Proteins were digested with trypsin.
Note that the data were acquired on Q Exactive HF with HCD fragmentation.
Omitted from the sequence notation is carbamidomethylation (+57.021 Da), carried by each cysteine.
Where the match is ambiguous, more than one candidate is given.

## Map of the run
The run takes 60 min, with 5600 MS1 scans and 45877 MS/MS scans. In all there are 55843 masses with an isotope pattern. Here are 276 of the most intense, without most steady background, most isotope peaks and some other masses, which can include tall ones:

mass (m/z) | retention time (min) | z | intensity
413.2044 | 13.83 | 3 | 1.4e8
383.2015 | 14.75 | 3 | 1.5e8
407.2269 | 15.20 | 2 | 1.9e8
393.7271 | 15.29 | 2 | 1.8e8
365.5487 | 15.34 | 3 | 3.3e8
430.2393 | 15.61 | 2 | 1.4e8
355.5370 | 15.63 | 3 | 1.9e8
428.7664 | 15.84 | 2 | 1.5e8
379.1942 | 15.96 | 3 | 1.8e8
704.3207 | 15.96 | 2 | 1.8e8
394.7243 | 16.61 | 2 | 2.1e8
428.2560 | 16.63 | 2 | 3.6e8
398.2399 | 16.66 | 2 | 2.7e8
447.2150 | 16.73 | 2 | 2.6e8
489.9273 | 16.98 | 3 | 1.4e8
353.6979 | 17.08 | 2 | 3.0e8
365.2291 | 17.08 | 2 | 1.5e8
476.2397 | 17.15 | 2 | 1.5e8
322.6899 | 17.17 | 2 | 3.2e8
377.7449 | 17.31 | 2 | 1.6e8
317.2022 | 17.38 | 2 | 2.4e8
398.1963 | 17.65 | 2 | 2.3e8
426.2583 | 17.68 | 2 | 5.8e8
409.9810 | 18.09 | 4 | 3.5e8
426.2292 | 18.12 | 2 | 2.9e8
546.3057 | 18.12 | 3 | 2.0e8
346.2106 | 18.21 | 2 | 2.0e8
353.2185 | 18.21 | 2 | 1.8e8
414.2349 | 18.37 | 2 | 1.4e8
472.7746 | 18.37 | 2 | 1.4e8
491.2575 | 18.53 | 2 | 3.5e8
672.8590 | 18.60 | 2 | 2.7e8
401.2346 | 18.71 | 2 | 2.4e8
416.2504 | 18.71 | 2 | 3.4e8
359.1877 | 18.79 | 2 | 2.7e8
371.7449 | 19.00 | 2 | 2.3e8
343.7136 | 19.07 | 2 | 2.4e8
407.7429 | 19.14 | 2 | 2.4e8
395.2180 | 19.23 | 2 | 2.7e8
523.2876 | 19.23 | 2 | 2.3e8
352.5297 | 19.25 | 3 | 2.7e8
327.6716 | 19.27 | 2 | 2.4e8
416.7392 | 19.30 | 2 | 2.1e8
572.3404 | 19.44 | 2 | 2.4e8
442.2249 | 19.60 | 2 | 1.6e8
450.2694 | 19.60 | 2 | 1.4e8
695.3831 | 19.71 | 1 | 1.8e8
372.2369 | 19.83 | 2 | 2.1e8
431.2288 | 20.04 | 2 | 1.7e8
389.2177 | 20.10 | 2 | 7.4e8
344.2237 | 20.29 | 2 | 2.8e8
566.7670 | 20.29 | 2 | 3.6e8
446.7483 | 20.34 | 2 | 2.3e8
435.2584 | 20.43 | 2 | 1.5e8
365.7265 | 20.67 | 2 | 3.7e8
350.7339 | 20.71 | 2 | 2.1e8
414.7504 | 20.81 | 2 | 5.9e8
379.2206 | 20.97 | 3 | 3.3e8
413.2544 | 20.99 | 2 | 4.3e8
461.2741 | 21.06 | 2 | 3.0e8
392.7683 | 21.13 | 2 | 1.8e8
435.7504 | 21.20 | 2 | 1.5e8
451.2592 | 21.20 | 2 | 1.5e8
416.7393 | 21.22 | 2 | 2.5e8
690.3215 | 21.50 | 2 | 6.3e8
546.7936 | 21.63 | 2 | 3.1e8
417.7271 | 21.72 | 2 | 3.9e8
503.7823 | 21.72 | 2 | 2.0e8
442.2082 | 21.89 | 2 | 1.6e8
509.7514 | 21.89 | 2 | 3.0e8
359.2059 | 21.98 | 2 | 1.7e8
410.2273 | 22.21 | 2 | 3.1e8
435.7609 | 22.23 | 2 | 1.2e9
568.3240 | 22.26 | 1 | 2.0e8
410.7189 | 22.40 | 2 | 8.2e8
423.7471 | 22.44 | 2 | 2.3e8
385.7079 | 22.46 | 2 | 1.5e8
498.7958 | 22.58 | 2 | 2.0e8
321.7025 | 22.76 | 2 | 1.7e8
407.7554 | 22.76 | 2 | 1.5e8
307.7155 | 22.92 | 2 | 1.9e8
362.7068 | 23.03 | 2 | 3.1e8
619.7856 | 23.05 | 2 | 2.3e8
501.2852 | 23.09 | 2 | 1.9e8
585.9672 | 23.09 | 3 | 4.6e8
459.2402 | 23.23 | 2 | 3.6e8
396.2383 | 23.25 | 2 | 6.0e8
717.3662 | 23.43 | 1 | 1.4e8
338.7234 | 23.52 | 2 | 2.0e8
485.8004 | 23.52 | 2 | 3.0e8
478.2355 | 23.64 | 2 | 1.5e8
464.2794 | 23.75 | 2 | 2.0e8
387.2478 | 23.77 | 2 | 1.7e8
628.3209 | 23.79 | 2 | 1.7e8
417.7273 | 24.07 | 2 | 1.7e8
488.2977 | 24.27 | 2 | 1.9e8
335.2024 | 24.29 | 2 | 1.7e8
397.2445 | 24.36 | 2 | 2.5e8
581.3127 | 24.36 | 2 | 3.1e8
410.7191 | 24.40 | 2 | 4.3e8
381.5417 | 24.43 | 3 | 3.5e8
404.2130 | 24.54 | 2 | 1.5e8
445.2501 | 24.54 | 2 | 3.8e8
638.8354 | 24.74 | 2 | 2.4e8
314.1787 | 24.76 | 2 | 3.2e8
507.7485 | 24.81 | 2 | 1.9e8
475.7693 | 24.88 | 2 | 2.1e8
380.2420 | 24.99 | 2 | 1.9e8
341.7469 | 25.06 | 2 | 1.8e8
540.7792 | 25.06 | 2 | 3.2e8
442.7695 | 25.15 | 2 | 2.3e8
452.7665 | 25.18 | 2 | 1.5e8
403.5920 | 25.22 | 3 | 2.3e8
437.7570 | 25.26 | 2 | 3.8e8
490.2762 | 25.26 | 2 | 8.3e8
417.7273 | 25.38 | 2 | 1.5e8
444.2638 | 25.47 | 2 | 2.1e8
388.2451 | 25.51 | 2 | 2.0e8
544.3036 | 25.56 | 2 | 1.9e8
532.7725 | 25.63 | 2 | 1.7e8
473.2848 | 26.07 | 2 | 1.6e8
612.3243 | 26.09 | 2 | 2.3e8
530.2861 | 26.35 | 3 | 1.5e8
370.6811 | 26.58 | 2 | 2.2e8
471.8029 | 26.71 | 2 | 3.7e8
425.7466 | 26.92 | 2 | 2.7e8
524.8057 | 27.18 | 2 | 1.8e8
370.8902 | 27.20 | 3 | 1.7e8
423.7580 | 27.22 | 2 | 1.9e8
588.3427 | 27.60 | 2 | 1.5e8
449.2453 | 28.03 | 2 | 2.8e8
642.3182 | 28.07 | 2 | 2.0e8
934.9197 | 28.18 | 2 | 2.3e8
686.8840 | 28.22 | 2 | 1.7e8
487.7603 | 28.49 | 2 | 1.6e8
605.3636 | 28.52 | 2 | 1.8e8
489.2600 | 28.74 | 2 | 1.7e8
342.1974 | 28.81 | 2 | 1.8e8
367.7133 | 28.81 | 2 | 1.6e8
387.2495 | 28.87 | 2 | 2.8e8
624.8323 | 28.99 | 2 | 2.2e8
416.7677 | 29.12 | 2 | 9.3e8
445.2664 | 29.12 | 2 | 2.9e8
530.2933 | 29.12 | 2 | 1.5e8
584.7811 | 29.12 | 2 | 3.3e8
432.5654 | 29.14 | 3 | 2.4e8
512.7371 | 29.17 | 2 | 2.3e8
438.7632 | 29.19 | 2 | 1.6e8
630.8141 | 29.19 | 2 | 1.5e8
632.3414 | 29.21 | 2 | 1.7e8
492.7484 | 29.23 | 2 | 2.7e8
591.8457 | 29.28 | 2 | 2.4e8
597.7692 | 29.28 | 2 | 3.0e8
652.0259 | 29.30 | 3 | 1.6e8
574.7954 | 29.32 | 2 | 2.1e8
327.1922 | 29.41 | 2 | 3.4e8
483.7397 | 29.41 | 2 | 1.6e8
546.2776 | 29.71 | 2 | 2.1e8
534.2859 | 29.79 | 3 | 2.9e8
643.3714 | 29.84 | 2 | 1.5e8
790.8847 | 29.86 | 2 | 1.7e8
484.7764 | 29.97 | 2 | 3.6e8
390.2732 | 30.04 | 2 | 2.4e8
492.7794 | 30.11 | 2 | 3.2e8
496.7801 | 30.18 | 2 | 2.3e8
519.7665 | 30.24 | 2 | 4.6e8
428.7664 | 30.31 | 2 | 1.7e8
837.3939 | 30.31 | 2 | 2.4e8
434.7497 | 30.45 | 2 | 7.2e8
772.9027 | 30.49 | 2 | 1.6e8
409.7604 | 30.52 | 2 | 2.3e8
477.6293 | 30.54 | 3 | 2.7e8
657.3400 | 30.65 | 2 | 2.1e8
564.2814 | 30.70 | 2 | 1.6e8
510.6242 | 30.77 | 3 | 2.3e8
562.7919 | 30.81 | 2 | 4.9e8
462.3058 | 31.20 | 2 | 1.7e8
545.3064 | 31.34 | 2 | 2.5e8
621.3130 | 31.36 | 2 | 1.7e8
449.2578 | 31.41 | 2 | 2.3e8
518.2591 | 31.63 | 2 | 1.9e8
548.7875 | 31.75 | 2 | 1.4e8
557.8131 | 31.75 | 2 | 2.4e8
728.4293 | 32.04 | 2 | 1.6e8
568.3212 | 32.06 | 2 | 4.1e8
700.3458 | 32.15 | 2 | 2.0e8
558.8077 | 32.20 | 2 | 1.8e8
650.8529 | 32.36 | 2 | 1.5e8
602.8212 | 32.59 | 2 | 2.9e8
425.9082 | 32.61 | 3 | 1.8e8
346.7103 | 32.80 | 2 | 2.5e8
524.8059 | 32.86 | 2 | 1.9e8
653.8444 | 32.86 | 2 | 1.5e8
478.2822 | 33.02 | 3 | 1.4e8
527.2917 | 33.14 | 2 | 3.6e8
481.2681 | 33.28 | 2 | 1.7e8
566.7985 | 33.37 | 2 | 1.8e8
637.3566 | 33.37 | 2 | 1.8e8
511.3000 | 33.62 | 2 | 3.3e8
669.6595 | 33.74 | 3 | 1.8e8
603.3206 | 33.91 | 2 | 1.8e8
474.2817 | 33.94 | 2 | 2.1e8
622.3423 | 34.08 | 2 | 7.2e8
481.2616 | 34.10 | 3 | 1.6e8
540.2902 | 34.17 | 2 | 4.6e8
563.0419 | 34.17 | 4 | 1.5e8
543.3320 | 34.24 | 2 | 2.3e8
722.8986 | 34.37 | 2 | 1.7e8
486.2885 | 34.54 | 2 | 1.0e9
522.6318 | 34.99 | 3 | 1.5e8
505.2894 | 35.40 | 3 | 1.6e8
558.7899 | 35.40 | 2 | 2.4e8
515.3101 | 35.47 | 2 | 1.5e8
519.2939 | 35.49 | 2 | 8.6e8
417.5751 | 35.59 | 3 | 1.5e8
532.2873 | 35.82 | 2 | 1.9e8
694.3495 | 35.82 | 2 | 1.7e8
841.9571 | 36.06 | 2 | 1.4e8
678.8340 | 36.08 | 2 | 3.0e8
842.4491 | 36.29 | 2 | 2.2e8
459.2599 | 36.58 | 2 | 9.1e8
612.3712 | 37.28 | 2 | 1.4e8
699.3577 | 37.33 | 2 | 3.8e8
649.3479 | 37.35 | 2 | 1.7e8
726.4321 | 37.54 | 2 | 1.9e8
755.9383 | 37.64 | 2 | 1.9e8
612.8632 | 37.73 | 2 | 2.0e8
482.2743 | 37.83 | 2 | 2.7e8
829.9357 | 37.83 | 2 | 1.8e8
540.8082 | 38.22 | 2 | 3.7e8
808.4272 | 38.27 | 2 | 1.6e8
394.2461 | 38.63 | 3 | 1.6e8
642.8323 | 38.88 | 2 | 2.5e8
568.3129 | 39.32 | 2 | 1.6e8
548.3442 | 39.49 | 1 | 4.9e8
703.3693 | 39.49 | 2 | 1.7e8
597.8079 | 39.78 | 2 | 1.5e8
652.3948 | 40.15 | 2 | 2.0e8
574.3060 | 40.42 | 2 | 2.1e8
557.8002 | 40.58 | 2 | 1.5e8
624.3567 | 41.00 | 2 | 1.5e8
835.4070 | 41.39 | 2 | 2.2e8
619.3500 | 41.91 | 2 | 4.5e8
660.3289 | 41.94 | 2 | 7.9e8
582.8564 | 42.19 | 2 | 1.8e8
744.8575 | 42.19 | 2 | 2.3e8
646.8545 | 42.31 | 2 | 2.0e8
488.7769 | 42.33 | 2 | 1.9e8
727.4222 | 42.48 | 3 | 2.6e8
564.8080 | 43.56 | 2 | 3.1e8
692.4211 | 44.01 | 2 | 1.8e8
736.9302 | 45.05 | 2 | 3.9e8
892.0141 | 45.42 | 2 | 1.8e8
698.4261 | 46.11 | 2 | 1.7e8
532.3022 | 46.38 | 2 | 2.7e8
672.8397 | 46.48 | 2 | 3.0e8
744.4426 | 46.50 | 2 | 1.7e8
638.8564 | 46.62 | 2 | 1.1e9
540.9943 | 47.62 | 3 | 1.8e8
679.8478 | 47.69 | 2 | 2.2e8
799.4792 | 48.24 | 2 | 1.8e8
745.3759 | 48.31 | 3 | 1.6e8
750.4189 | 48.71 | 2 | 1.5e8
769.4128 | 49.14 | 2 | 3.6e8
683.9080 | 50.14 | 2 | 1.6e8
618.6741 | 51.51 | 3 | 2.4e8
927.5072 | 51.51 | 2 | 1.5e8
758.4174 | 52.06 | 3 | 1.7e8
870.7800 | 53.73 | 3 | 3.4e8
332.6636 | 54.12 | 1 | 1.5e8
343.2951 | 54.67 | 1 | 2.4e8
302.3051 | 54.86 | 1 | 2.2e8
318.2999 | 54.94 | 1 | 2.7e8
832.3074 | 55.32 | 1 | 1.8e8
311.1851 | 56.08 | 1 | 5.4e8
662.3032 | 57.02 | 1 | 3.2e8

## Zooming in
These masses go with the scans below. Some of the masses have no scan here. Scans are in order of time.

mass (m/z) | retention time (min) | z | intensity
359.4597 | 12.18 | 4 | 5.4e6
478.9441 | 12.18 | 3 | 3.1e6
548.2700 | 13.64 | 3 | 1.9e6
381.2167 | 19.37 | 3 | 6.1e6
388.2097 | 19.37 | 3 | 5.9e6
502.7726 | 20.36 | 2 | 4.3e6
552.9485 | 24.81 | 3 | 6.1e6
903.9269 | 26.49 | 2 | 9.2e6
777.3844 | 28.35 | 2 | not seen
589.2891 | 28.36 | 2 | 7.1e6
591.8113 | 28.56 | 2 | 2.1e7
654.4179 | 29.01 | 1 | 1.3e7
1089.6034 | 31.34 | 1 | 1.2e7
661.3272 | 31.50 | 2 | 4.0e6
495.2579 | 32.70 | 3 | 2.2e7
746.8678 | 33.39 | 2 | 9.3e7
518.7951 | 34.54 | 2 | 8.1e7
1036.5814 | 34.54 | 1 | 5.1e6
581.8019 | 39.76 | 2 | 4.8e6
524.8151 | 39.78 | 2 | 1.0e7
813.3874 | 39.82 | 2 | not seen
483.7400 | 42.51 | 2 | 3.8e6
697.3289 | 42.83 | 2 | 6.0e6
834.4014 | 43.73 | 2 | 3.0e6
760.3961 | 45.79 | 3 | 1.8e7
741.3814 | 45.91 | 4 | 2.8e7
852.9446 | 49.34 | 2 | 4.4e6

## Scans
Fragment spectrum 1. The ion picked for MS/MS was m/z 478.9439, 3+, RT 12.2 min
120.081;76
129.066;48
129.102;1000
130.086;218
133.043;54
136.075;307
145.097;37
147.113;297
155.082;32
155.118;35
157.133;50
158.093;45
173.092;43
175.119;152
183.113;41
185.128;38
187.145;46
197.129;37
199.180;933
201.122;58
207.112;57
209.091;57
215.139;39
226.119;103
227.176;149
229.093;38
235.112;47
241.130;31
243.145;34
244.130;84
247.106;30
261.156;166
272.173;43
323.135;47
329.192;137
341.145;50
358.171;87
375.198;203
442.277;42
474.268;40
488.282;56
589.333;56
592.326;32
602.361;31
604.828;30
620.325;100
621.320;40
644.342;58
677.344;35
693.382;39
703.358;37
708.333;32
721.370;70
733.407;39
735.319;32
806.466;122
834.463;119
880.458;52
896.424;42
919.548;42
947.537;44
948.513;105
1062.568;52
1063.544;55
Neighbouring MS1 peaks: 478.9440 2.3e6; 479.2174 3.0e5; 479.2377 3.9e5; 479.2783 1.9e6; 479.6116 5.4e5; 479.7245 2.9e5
Top hit: IIATRPGHTINNK
Estimated confidence: 99%
Alternatives: none
Peak labels: 129.102 -> y1-H2O, 130.086 -> y1-NH3, 147.113 -> y1, 199.180 -> a2, 227.176 -> b2, 243.145 -> y2-H2O, 244.130 -> y2-NH3, 261.156 -> y2, 329.192 -> internal ATR, 358.171 -> y3-NH3, 375.198 -> y3, 442.277 -> internal IATR, 474.268 -> b9(2+), 488.282 -> y4, 589.333 -> y5, 604.828 -> y11(2+), 880.458 -> y8, 919.548 -> a9, 947.537 -> b9

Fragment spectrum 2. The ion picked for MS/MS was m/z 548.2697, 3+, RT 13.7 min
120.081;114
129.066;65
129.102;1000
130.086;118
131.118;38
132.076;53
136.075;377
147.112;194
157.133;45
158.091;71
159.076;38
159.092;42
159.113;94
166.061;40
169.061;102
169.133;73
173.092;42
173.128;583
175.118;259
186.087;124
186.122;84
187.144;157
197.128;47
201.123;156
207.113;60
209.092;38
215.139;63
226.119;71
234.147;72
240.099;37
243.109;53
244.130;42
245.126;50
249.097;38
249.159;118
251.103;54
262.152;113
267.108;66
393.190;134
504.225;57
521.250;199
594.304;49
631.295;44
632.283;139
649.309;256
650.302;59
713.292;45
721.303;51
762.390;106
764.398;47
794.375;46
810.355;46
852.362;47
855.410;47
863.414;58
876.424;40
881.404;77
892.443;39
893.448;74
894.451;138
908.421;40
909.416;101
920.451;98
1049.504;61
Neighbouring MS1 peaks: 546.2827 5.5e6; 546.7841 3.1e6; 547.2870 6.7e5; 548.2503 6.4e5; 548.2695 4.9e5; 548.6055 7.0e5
Top hit: DKNVHEGTIQQMSR
Estimated confidence: 99%
Alternatives: none
Peak labels: 158.091 -> y1-NH3, 175.118 -> y1, 226.119 -> b2-H2O, 244.130 -> b2, 245.126 -> y2-NH3, 262.152 -> y2, 393.190 -> y3, 504.225 -> y4-NH3, 521.250 -> y4, 594.304 -> b5, 631.295 -> y5-H2O, 632.283 -> y5-NH3, 649.309 -> y5, 762.390 -> y6, 764.398 -> y13(2+), 863.414 -> b8-H2O, 881.404 -> b8, 920.451 -> y8, 1049.504 -> y9

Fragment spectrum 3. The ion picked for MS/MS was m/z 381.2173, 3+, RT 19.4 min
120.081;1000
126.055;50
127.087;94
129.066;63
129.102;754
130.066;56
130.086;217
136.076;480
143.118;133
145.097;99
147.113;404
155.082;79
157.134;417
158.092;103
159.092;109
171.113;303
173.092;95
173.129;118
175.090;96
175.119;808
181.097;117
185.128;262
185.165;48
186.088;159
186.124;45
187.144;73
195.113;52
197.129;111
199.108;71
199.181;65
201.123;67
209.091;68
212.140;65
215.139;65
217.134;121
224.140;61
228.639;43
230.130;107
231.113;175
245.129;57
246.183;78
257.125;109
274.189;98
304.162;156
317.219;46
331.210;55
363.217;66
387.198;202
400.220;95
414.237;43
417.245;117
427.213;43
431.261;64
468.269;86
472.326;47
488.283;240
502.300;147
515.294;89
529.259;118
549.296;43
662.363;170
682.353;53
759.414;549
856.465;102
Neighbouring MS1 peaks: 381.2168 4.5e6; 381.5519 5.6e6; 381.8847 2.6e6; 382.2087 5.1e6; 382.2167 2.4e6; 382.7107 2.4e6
Top hit: IATPPFKPDR
Estimated confidence: 99%
Alternatives: none
Peak labels: 120.081 -> imm. F, 157.134 -> a2, 158.092 -> y1-NH3, 175.119 -> y1, 185.128 -> b2, 387.198 -> y3, 515.294 -> y4, 662.363 -> y5, 682.353 -> internal PPFKPD, 759.414 -> y6, 856.465 -> y7
Probably mixed in: KGVDELANAVK/3 at m/z 381.88, with 147.113 -> y1, 186.124 -> b2, 246.183 -> y2, 317.219 -> y3, 400.220 -> b4, 431.261 -> y4, 502.300 -> y5, 529.259 -> b5

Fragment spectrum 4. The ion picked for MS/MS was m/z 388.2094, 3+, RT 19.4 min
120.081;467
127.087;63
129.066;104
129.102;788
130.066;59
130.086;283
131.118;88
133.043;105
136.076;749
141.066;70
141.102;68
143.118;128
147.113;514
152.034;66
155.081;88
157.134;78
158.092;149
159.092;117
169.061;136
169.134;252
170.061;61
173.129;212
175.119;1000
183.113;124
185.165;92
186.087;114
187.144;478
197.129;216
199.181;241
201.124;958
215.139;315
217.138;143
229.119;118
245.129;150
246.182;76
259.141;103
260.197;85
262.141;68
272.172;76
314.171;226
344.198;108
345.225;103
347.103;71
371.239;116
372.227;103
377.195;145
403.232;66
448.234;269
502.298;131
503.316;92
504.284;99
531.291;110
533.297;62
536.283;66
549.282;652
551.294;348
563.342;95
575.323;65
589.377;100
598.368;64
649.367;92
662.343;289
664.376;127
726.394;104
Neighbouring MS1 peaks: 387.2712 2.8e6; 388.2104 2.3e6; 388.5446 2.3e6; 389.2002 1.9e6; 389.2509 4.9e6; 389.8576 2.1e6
Top hit: TICDAVLKDK
Estimated confidence: 99%
Alternatives: none
Peak labels: 129.102 -> y1-H2O, 130.086 -> y1-NH3, 133.043 -> imm. C(cam), 147.113 -> y1, 187.144 -> a2, 197.129 -> b2-H2O, 215.139 -> b2, 262.141 -> y2, 372.227 -> y3-H2O, 503.316 -> y4, 531.291 -> y9(2+)

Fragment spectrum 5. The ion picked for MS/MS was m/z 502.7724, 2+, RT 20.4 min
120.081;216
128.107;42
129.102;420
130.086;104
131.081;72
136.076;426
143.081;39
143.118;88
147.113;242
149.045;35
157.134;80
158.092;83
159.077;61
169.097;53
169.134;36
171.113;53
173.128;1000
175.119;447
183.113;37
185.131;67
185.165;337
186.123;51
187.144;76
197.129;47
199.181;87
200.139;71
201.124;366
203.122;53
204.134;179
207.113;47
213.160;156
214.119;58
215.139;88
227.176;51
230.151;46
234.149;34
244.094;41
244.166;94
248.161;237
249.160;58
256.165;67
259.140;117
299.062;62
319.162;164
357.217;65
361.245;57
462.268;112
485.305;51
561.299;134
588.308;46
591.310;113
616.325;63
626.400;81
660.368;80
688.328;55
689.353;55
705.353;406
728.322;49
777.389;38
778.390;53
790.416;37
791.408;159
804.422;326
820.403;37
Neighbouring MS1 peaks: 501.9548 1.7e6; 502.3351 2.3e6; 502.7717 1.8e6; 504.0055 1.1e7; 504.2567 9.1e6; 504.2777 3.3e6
Top hit: SLVNESLSR
Estimated confidence: 90%
Alternatives: none
Peak labels: 158.092 -> y1-NH3, 173.128 -> a2, 175.119 -> y1, 183.113 -> b2-H2O, 201.124 -> b2, 462.268 -> y4, 591.310 -> y5, 688.328 -> y6-NH3, 705.353 -> y6, 804.422 -> y7

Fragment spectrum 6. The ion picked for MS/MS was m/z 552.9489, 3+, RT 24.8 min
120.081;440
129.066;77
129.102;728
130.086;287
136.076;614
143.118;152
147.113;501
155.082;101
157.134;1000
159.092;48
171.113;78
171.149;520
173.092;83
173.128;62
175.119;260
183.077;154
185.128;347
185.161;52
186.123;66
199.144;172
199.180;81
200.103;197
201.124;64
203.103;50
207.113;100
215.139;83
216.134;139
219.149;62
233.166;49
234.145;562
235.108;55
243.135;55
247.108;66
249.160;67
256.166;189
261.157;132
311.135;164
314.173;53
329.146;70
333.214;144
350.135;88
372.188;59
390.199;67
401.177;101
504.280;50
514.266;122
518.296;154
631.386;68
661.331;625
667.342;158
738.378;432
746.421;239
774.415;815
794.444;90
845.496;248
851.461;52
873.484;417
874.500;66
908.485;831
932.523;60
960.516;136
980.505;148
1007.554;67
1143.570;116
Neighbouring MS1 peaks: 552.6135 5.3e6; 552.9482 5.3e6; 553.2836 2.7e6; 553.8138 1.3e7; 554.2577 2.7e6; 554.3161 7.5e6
Top hit: ALEAQYADYIKENK via the M+1 peak
Estimated confidence: 99%
Alternatives: none
Peak labels: 129.102 -> y1-H2O, 130.086 -> y1-NH3, 136.076 -> imm. Y, 147.113 -> y1, 157.134 -> a2, 185.128 -> b2, 261.157 -> y2, 311.135 -> internal EAQ-H2O, 314.173 -> b3, 329.146 -> internal EAQ, 350.135 -> internal YAD, 372.188 -> y3-H2O, 390.199 -> y3, 518.296 -> y4, 631.386 -> y5, 794.444 -> y6, 980.505 -> y8, 1143.570 -> y9

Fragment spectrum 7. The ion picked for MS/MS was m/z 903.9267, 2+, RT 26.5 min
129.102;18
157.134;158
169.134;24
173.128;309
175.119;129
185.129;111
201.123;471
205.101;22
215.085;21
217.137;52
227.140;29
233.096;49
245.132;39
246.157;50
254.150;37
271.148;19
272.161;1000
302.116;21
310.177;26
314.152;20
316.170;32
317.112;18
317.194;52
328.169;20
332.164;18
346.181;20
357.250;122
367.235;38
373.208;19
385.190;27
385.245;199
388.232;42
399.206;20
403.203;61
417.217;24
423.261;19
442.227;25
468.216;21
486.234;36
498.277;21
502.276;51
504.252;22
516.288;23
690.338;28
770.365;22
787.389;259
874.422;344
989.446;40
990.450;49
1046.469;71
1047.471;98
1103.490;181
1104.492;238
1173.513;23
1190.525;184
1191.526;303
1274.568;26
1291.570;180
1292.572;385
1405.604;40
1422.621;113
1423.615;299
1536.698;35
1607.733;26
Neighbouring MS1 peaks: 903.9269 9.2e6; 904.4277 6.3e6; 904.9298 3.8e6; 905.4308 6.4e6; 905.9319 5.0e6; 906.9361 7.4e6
Top hit: SIAIMTSGGDSPGMNAAAR
Estimated confidence: 99%
Alternatives: none
Peak labels: 157.134 -> internal IA-CO, 173.128 -> a2, 175.119 -> y1, 185.129 -> internal IA, 201.123 -> b2, 205.101 -> internal MT-CO, 215.085 -> internal MT-H2O, 217.137 -> internal IM-CO, 233.096 -> internal MT, 245.132 -> internal IM, 246.157 -> y2, 254.150 -> b3-H2O, 272.161 -> b3, 316.170 -> internal AIM, 317.112 -> internal SGGD, 317.194 -> y3, 328.169 -> internal IMT-H2O, 346.181 -> internal IMT, 357.250 -> a4, 367.235 -> b4-H2O, 385.245 -> b4, 388.232 -> y4, 417.217 -> internal AIMT, 498.277 -> b5-H2O, 502.276 -> y5, 516.288 -> b5, 690.338 -> y7, 770.365 -> y8-NH3, 787.389 -> y8, 874.422 -> y9, 989.446 -> y10, 990.450 -> y10 13C, 1046.469 -> y11, 1103.490 -> y12, 1104.492 -> y12 13C, 1190.525 -> y13, 1291.570 -> y14, 1422.621 -> y15

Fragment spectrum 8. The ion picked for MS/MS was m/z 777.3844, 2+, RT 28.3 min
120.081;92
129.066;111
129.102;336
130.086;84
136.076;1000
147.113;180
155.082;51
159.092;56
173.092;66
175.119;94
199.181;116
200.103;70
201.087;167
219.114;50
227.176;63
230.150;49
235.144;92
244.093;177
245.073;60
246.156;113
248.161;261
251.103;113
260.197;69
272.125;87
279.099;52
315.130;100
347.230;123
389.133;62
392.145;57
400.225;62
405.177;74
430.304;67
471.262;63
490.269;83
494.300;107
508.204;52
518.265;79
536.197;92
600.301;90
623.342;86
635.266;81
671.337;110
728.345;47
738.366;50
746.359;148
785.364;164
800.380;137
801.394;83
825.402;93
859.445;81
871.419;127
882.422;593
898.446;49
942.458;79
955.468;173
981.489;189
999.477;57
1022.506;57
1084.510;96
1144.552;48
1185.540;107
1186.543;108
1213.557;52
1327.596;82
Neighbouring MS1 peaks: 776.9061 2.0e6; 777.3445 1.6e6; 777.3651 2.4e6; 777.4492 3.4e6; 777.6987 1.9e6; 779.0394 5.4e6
Top hit: ILNEEGLGTSYMAR
Estimated confidence: 99%
Alternatives: none
Peak labels: 136.076 -> imm. Y, 175.119 -> y1, 199.181 -> a2, 227.176 -> b2, 246.156 -> y2, 728.345 -> y6, 785.364 -> y7, 898.446 -> y8, 955.468 -> y9, 1084.510 -> y10, 1213.557 -> y11, 1327.596 -> y12

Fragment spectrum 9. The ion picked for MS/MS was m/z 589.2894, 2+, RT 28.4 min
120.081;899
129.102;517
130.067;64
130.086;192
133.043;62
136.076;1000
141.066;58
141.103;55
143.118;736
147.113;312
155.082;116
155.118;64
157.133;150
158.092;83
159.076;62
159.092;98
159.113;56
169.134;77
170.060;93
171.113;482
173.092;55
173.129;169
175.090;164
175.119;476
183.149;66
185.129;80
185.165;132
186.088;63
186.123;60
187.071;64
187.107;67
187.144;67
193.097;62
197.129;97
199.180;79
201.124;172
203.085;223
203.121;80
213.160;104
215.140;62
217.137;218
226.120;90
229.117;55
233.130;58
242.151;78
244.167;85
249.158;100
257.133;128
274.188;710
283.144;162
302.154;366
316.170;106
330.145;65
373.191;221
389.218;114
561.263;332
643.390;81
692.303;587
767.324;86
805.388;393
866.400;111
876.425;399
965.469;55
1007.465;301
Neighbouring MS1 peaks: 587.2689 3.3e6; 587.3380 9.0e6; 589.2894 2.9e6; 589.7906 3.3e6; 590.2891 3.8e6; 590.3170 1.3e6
Top hit: AVMAIMGDDVR
Estimated confidence: 99%
Alternatives: none
Peak labels: 143.118 -> a2, 157.133 -> internal AI-CO, 158.092 -> y1-NH3, 171.113 -> b2, 175.090 -> internal MA-CO, 175.119 -> y1, 185.129 -> internal AI, 203.085 -> internal MA, 274.188 -> y2, 302.154 -> b3, 316.170 -> internal MAI, 373.191 -> b4, 389.218 -> y3, 561.263 -> y5, 692.303 -> y6, 805.388 -> y7, 876.425 -> y8, 1007.465 -> y9

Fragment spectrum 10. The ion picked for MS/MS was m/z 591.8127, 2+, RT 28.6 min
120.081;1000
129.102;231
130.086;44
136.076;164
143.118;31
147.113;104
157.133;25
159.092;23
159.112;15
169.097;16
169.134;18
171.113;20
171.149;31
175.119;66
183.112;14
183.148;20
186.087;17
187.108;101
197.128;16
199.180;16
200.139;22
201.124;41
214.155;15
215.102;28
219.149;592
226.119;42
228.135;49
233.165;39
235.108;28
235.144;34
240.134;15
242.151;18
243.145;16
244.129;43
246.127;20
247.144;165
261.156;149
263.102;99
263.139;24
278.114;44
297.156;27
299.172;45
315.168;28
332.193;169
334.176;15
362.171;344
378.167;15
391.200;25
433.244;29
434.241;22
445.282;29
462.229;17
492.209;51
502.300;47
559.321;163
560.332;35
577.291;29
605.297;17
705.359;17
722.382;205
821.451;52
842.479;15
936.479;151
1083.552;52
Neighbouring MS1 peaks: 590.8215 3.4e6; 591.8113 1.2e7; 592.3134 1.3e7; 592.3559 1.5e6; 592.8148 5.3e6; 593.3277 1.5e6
Top hit: VFDVYGGIANK
Estimated confidence: 99%
Alternatives: none
Peak labels: 120.081 -> imm. F, 129.102 -> y1-H2O, 130.086 -> y1-NH3, 136.076 -> imm. Y, 143.118 -> internal GI-CO, 147.113 -> y1, 171.113 -> internal GI, 186.087 -> internal AN, 187.108 -> internal DV-CO, 215.102 -> internal DV, 219.149 -> a2, 228.135 -> internal GGI, 235.108 -> internal FD-CO, 235.144 -> internal VY-CO, 242.151 -> internal GIA, 243.145 -> y2-H2O, 244.129 -> y2-NH3, 247.144 -> b2, 261.156 -> y2, 263.102 -> internal FD, 263.139 -> internal VY, 278.114 -> internal YGG, 299.172 -> internal IAN, 315.168 -> y3-NH3, 332.193 -> y3, 334.176 -> a3, 362.171 -> b3, 378.167 -> internal DVY, 391.200 -> internal YGGI, 445.282 -> y4, 502.300 -> y5, 559.321 -> y6, 705.359 -> y7-NH3, 722.382 -> y7, 821.451 -> y8, 936.479 -> y9, 1083.552 -> y10

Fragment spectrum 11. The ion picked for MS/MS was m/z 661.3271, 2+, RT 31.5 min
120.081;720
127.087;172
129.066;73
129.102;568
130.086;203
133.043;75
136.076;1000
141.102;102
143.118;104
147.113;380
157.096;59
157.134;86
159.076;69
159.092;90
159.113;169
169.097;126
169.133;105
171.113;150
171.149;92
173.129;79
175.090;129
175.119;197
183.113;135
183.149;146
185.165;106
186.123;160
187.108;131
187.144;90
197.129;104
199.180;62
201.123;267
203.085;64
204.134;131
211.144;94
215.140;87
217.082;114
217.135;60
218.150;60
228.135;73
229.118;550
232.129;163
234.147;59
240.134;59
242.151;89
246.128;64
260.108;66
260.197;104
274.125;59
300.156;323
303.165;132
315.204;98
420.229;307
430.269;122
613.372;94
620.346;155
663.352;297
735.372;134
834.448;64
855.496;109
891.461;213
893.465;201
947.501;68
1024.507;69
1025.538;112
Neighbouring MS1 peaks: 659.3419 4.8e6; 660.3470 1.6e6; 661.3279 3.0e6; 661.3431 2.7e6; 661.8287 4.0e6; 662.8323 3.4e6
Top hit: LDAMGVDSICIK
Estimated confidence: 99%
Alternatives: none
Peak labels: 129.102 -> y1-H2O, 130.086 -> y1-NH3, 133.043 -> imm. C(cam), 147.113 -> y1, 201.123 -> a2, 229.118 -> b2, 260.108 -> internal AMG, 260.197 -> y2, 300.156 -> b3, 420.229 -> y3, 620.346 -> y5, 735.372 -> y6, 834.448 -> y7, 891.461 -> y8

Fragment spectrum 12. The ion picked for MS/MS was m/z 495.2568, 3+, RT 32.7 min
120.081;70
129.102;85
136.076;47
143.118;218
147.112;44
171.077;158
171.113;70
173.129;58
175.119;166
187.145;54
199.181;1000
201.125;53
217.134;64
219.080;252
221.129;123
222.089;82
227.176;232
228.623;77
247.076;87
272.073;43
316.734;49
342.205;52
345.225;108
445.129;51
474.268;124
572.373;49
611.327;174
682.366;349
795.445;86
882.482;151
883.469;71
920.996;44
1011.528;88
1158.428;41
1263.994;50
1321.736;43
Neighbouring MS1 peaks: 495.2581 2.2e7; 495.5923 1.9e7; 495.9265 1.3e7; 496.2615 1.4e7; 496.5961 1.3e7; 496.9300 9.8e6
Top hit: LLDMESIAHEGLR
Estimated confidence: 99%
Alternatives: none
Peak labels: 143.118 -> internal GL-CO, 171.113 -> internal GL, 173.129 -> internal SI-CO, 175.119 -> y1, 199.181 -> a2, 201.125 -> internal SI, 219.080 -> internal DM-CO, 227.176 -> b2, 247.076 -> internal DM, 342.205 -> b3, 345.225 -> y3, 474.268 -> y4, 611.327 -> y5, 682.366 -> y6, 795.445 -> y7, 882.482 -> y8, 1011.528 -> y9

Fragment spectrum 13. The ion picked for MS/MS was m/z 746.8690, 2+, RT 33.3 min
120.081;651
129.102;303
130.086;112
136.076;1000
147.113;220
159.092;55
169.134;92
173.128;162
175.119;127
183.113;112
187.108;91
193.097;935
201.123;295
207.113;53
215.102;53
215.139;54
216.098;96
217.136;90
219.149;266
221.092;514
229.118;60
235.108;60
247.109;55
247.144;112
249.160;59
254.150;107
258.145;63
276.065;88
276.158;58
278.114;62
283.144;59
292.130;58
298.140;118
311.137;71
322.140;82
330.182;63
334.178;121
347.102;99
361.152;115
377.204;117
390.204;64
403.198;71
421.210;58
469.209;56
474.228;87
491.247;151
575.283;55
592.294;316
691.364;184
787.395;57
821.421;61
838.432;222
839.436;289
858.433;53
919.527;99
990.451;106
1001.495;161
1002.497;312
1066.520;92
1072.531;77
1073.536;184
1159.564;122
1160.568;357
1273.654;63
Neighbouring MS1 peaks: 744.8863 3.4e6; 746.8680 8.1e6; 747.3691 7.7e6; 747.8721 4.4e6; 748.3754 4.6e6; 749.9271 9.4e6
Top hit: GYLSAYFVTNTEK
Estimated confidence: 99%
Alternatives: none
Peak labels: 120.081 -> imm. F, 129.102 -> y1-H2O, 130.086 -> y1-NH3, 136.076 -> imm. Y, 147.113 -> y1, 173.128 -> internal LS-CO, 183.113 -> internal LS-H2O, 193.097 -> a2, 201.123 -> internal LS, 207.113 -> internal AY-CO, 216.098 -> internal TN, 219.149 -> internal FV-CO, 221.092 -> b2, 235.108 -> internal AY, 247.144 -> internal FV, 258.145 -> y2-H2O, 276.158 -> y2, 283.144 -> internal YF-CO, 311.137 -> internal YF, 322.140 -> internal SAY, 334.178 -> b3, 377.204 -> y3, 403.198 -> b4-H2O, 421.210 -> b4, 469.209 -> internal SAYF, 491.247 -> y4, 592.294 -> y5, 691.364 -> y6, 838.432 -> y7, 1001.495 -> y8, 1002.497 -> b9, 1072.531 -> y9, 1159.564 -> y10

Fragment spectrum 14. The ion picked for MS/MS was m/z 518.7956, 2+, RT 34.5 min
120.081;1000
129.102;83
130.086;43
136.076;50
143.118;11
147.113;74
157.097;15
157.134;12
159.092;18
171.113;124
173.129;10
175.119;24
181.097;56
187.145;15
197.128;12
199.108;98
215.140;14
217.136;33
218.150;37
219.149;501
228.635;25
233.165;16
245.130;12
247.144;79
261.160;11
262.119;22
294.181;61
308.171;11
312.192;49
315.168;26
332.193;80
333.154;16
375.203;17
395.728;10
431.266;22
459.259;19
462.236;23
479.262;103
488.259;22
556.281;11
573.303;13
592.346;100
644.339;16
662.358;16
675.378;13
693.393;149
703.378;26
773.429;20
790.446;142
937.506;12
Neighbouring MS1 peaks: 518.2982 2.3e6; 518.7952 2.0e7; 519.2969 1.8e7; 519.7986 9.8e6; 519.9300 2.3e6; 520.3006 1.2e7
Top hit: VFPTLFNAK
Estimated confidence: 99%
Alternatives: none
Peak labels: 120.081 -> imm. F, 129.102 -> y1-H2O, 130.086 -> y1-NH3, 147.113 -> y1, 171.113 -> internal PT-CO, 181.097 -> internal PT-H2O, 187.145 -> internal TL-CO, 197.128 -> internal TL-H2O, 199.108 -> internal PT, 215.140 -> internal TL, 217.136 -> internal FP-CO, 218.150 -> y2, 219.149 -> a2, 233.165 -> internal LF-CO, 245.130 -> internal FP, 247.144 -> b2, 261.160 -> internal LF, 262.119 -> internal FN, 294.181 -> internal PTL-H2O, 312.192 -> internal PTL, 315.168 -> y3-NH3, 332.193 -> y3, 333.154 -> internal FNA, 375.203 -> internal LFN, 395.728 -> y7(2+), 459.259 -> internal FPTL, 462.236 -> y4-NH3, 479.262 -> y4, 573.303 -> internal PTLFN, 592.346 -> y5, 644.339 -> internal PTLFNA, 675.378 -> y6-H2O, 693.393 -> y6, 790.446 -> y7, 937.506 -> y8

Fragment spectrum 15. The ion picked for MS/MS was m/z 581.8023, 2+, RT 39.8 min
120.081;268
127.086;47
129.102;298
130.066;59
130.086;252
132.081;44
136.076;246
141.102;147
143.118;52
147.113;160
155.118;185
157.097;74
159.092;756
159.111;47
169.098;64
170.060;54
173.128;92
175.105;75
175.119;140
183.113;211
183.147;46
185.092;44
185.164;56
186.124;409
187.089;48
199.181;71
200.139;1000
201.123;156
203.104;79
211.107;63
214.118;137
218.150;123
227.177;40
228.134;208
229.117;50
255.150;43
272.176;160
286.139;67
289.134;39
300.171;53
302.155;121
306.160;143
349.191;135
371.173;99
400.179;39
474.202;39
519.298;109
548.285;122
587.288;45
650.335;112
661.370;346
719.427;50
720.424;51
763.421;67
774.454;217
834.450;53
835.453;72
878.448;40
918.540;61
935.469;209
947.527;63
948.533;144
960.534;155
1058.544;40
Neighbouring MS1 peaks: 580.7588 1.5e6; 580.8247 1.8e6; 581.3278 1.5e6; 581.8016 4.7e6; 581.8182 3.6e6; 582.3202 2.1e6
Top hit: NLGDIMGLMAK
Estimated confidence: 99%
Alternatives: none
Peak labels: 129.102 -> y1-H2O, 130.086 -> y1-NH3, 147.113 -> y1, 200.139 -> a2, 201.123 -> y2-NH3, 211.107 -> b2-NH3, 218.150 -> y2, 228.134 -> b2, 286.139 -> internal LGD, 302.155 -> internal IMG, 349.191 -> y3, 400.179 -> b4, 519.298 -> y5, 650.335 -> y6, 763.421 -> y7, 878.448 -> y8, 935.469 -> y9
Probably mixed in: TTWIIIEMR/2 at m/z 581.82, with 175.119 -> y1, 203.104 -> b2, 306.160 -> y2, 548.285 -> y4, 661.370 -> y5, 774.454 -> y6, 960.534 -> y7

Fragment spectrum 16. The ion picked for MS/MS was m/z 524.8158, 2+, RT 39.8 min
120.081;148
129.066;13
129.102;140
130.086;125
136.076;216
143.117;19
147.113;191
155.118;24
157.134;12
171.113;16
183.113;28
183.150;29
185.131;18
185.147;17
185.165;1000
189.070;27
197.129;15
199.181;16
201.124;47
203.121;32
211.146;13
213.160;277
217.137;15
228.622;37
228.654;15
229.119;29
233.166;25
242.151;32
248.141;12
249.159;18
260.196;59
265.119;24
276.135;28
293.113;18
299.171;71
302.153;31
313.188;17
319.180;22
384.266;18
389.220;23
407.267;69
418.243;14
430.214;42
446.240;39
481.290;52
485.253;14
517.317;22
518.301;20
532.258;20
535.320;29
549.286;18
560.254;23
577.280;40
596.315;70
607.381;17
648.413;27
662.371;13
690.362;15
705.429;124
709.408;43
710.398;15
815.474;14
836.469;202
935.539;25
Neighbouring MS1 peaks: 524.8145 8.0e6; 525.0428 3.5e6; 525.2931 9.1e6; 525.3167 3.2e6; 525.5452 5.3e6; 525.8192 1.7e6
Top hit: LVMGLQFLK
Estimated confidence: 99%
Alternatives: none
Peak labels: 120.081 -> imm. F, 129.102 -> y1-H2O, 130.086 -> y1-NH3, 143.117 -> internal GL-CO, 147.113 -> y1, 171.113 -> internal GL, 185.165 -> a2, 189.070 -> internal MG, 213.160 -> b2, 242.151 -> internal LQ, 248.141 -> internal QF-CO, 260.196 -> y2, 276.135 -> internal QF, 299.171 -> internal GLQ, 302.153 -> internal MGL, 389.220 -> internal LQF, 407.267 -> y3, 430.214 -> internal MGLQ, 446.240 -> internal GLQF, 518.301 -> y4-NH3, 535.320 -> y4, 648.413 -> y5, 705.429 -> y6, 836.469 -> y7, 935.539 -> y8

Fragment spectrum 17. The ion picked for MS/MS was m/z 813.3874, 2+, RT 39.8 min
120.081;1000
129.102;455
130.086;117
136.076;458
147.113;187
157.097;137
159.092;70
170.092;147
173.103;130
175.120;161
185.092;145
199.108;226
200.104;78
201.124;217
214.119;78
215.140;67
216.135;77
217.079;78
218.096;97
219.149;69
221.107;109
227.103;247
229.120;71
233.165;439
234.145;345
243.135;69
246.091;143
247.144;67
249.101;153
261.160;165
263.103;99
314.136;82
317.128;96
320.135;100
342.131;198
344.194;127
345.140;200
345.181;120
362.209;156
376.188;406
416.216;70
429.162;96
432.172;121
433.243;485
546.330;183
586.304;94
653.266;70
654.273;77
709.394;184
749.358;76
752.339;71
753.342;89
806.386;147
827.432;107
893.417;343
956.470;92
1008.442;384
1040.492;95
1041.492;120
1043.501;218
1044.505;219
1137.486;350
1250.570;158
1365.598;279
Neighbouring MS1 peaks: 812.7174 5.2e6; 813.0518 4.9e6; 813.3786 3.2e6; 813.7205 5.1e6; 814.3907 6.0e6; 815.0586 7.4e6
Top hit: LFDLEDSGYFYTR
Estimated confidence: 90%
Alternatives: none
Peak labels: 120.081 -> imm. F, 136.076 -> imm. Y, 175.120 -> y1, 233.165 -> a2, 261.160 -> b2, 376.188 -> b3, 586.304 -> y4, 749.358 -> y5, 806.386 -> y6, 893.417 -> y7, 1008.442 -> y8, 1137.486 -> y9, 1250.570 -> y10, 1365.598 -> y11

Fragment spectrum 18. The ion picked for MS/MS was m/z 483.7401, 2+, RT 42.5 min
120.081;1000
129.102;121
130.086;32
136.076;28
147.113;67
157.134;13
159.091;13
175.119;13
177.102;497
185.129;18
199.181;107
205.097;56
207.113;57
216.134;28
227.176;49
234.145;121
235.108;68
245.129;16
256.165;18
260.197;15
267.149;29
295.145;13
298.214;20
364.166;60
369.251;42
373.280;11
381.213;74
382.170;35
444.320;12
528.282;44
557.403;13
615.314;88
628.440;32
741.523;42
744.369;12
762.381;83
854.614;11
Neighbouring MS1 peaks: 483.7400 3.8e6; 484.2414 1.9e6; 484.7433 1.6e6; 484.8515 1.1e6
Top hit: GFFSFFSK
Estimated confidence: 99%
Alternatives: none
Peak labels: 120.081 -> imm. F, 129.102 -> y1-H2O, 130.086 -> y1-NH3, 147.113 -> y1, 177.102 -> a2, 205.097 -> b2, 207.113 -> internal FS-CO, 216.134 -> y2-H2O, 234.145 -> y2, 235.108 -> internal FS, 267.149 -> internal FF-CO, 295.145 -> internal FF, 381.213 -> y3, 528.282 -> y4, 615.314 -> y5, 744.369 -> y6-H2O, 762.381 -> y6

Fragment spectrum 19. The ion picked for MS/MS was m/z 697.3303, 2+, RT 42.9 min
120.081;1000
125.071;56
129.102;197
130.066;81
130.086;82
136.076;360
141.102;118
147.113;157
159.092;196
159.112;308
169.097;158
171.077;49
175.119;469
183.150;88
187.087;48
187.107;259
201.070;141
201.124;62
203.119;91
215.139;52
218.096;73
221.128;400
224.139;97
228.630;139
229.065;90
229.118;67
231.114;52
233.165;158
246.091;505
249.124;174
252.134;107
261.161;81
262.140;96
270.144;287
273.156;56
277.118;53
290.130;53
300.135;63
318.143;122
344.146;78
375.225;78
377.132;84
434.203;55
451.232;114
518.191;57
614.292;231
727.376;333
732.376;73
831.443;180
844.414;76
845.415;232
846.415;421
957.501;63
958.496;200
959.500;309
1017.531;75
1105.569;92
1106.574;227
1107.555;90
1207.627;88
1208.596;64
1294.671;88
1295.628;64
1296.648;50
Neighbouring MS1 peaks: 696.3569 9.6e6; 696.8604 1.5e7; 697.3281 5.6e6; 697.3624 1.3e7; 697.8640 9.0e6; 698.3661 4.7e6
Top hit: MNMWVEDILDK
Estimated confidence: 99%
Alternatives: none
Peak labels: 129.102 -> y1-H2O, 130.086 -> y1-NH3, 147.113 -> y1, 159.092 -> imm. W, 218.096 -> a2, 229.065 -> b2-NH3, 246.091 -> b2, 262.140 -> y2, 375.225 -> y3, 377.132 -> b3, 732.376 -> y6, 831.443 -> y7, 1017.531 -> y8

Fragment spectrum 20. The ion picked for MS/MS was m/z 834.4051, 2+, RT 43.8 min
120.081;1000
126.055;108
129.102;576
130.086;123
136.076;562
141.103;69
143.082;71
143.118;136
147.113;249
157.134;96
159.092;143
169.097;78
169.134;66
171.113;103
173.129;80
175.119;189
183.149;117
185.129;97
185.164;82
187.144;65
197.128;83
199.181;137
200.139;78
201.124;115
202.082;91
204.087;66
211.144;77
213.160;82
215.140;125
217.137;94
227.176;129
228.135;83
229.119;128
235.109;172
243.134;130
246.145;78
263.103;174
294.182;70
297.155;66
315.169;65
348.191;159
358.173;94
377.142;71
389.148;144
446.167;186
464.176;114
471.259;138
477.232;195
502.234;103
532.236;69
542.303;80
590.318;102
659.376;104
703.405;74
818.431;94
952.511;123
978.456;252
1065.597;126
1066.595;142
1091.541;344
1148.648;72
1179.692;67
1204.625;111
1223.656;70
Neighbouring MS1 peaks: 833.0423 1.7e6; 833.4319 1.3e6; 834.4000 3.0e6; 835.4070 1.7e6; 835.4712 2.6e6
Top hit: FDNSIICDLIENSK
Estimated confidence: 90%
Alternatives: none
Peak labels: 120.081 -> imm. F, 129.102 -> y1-H2O, 130.086 -> y1-NH3, 147.113 -> y1, 235.109 -> a2, 263.103 -> b2, 297.155 -> internal NSI-H2O, 315.169 -> internal NSI, 348.191 -> y3, 377.142 -> b3, 389.148 -> internal ICD, 446.167 -> b4-H2O, 464.176 -> b4, 477.232 -> y4, 502.234 -> internal IICD, 590.318 -> y5, 703.405 -> y6, 818.431 -> y7, 978.456 -> y8, 1091.541 -> y9, 1204.625 -> y10

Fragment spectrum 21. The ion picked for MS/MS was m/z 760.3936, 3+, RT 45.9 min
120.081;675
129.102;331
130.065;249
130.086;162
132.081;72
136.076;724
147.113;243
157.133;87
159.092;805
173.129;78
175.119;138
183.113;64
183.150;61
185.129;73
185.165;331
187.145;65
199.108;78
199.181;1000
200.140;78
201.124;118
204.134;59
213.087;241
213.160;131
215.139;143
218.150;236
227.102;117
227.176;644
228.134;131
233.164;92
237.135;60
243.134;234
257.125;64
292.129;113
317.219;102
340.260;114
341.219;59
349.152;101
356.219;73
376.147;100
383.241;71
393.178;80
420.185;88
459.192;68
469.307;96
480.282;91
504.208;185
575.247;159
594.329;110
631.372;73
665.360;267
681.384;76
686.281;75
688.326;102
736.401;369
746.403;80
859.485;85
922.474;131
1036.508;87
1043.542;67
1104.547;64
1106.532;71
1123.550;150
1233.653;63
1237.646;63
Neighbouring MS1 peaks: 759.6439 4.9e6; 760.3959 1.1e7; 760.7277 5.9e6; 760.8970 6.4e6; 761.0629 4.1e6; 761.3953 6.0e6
Top hit: LIIEPDYQALSNWAANYVAK
Estimated confidence: 99%
Alternatives: none
Peak labels: 129.102 -> y1-H2O, 130.086 -> y1-NH3, 136.076 -> imm. Y, 147.113 -> y1, 157.133 -> internal AL-CO, 159.092 -> imm. W, 185.129 -> internal AL, 199.108 -> internal EP-CO, 199.181 -> a2, 200.140 -> y2-H2O, 201.124 -> y2-NH3, 213.087 -> internal PD, 215.139 -> internal IE-CO, 218.150 -> y2, 227.102 -> internal EP, 227.176 -> b2, 243.134 -> internal IE, 257.125 -> internal AAN, 292.129 -> internal YQ, 317.219 -> y3, 340.260 -> b3, 349.152 -> internal ANY, 356.219 -> internal IIE, 420.185 -> internal AANY, 469.307 -> b4, 480.282 -> y4, 504.208 -> internal PDYQ, 575.247 -> internal PDYQA, 594.329 -> y5, 665.360 -> y6, 681.384 -> b6, 688.326 -> internal PDYQAL, 736.401 -> y7, 922.474 -> y8, 1043.542 -> b9, 1106.532 -> y10-NH3, 1123.550 -> y10

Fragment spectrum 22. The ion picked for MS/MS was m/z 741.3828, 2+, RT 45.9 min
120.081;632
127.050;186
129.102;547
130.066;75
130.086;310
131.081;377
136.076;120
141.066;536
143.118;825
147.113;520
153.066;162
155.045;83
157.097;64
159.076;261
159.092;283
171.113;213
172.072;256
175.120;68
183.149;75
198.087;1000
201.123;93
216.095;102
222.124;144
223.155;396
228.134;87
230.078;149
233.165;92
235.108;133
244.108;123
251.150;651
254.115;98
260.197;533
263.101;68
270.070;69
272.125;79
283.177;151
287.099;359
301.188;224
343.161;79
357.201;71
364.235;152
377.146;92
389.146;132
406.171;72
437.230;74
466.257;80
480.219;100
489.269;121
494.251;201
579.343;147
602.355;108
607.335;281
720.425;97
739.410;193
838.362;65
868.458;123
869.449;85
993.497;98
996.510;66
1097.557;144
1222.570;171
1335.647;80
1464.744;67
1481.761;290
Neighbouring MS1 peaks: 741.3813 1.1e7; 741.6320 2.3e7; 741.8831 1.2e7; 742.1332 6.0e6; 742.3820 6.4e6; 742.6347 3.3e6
Top hit: PSSITQEHLNDLK
Estimated confidence: 99%
Alternatives: none
Peak labels: 129.102 -> y1-H2O, 130.086 -> y1-NH3, 147.113 -> y1, 157.097 -> a2, 254.115 -> b3-H2O, 260.197 -> y2, 272.125 -> b3, 343.161 -> internal LND, 480.219 -> internal HLND, 489.269 -> y4, 602.355 -> y5, 739.410 -> y6, 868.458 -> y7, 993.497 -> b9, 996.510 -> y8, 1097.557 -> y9, 1222.570 -> b11, 1335.647 -> b12, 1481.761 -> precursor

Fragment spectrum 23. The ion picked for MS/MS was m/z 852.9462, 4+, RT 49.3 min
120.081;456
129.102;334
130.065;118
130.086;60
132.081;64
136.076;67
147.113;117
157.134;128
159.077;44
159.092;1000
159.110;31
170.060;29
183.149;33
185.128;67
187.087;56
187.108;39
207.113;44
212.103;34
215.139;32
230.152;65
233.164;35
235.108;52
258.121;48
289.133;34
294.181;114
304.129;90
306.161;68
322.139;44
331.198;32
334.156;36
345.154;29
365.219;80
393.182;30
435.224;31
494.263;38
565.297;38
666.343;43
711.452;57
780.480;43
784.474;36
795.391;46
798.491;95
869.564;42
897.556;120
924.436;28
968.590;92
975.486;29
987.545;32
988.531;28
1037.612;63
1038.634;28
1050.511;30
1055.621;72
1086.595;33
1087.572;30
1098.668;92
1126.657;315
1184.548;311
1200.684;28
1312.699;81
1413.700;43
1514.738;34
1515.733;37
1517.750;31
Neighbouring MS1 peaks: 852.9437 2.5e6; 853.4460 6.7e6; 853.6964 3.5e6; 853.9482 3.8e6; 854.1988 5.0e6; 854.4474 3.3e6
Top hit: ALSLRGLSVASAWFSSFLTTKPYEETAEAFK via the M+1 peak
Estimated confidence: 99%
Alternatives: none
Peak labels: 120.081 -> imm. F, 129.102 -> y1-H2O, 130.086 -> y1-NH3, 136.076 -> imm. Y, 147.113 -> y1, 157.134 -> a2, 159.077 -> internal AS, 159.092 -> imm. W, 185.128 -> b2, 187.108 -> internal SV, 207.113 -> internal FS-CO, 215.139 -> internal LT, 230.152 -> internal TK, 235.108 -> internal FS, 294.181 -> y2, 304.129 -> internal FSS-H2O, 306.161 -> internal WF-CO, 322.139 -> internal FSS, 331.198 -> internal TTK, 334.156 -> internal WF, 345.154 -> internal SAW, 365.219 -> y3, 435.224 -> internal SSFL, 494.263 -> y4, 565.297 -> y5, 666.343 -> y6, 711.452 -> b7, 780.480 -> b8-H2O, 795.391 -> y7, 798.491 -> b8, 869.564 -> a9, 897.556 -> b9, 924.436 -> y8, 968.590 -> b10, 1037.612 -> b11-H2O, 1055.621 -> b11, 1098.668 -> a12, 1126.657 -> b12, 1184.548 -> y10, 1413.700 -> y12, 1514.738 -> y13, 1515.733 -> y13 13C

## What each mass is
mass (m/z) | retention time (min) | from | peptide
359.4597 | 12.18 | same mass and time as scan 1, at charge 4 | IIATRPGHTINNK
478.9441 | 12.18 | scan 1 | IIATRPGHTINNK
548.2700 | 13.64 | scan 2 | DKNVHEGTIQQMSR
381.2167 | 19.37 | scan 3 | IATPPFKPDR
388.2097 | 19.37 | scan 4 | TICDAVLKDK
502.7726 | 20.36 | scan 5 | SLVNESLSR
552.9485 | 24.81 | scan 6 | ALEAQYADYIKENK via the M+1 peak
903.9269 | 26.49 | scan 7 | SIAIMTSGGDSPGMNAAAR
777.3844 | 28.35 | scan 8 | ILNEEGLGTSYMAR
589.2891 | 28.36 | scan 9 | AVMAIMGDDVR
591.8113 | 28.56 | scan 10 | VFDVYGGIANK
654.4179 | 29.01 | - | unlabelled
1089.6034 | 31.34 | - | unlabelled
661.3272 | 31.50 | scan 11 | LDAMGVDSICIK
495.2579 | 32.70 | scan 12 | LLDMESIAHEGLR
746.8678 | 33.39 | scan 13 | GYLSAYFVTNTEK
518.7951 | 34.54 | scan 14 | VFPTLFNAK
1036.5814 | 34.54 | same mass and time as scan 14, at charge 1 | VFPTLFNAK
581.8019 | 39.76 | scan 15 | NLGDIMGLMAK
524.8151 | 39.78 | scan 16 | LVMGLQFLK
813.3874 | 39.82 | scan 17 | LFDLEDSGYFYTR
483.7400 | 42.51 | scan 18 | GFFSFFSK
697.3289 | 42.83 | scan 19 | MNMWVEDILDK
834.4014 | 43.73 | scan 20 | FDNSIICDLIENSK
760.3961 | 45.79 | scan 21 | LIIEPDYQALSNWAANYVAK
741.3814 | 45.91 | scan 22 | PSSITQEHLNDLK
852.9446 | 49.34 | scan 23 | ALSLRGLSVASAWFSSFLTTKPYEETAEAFK via the M+1 peak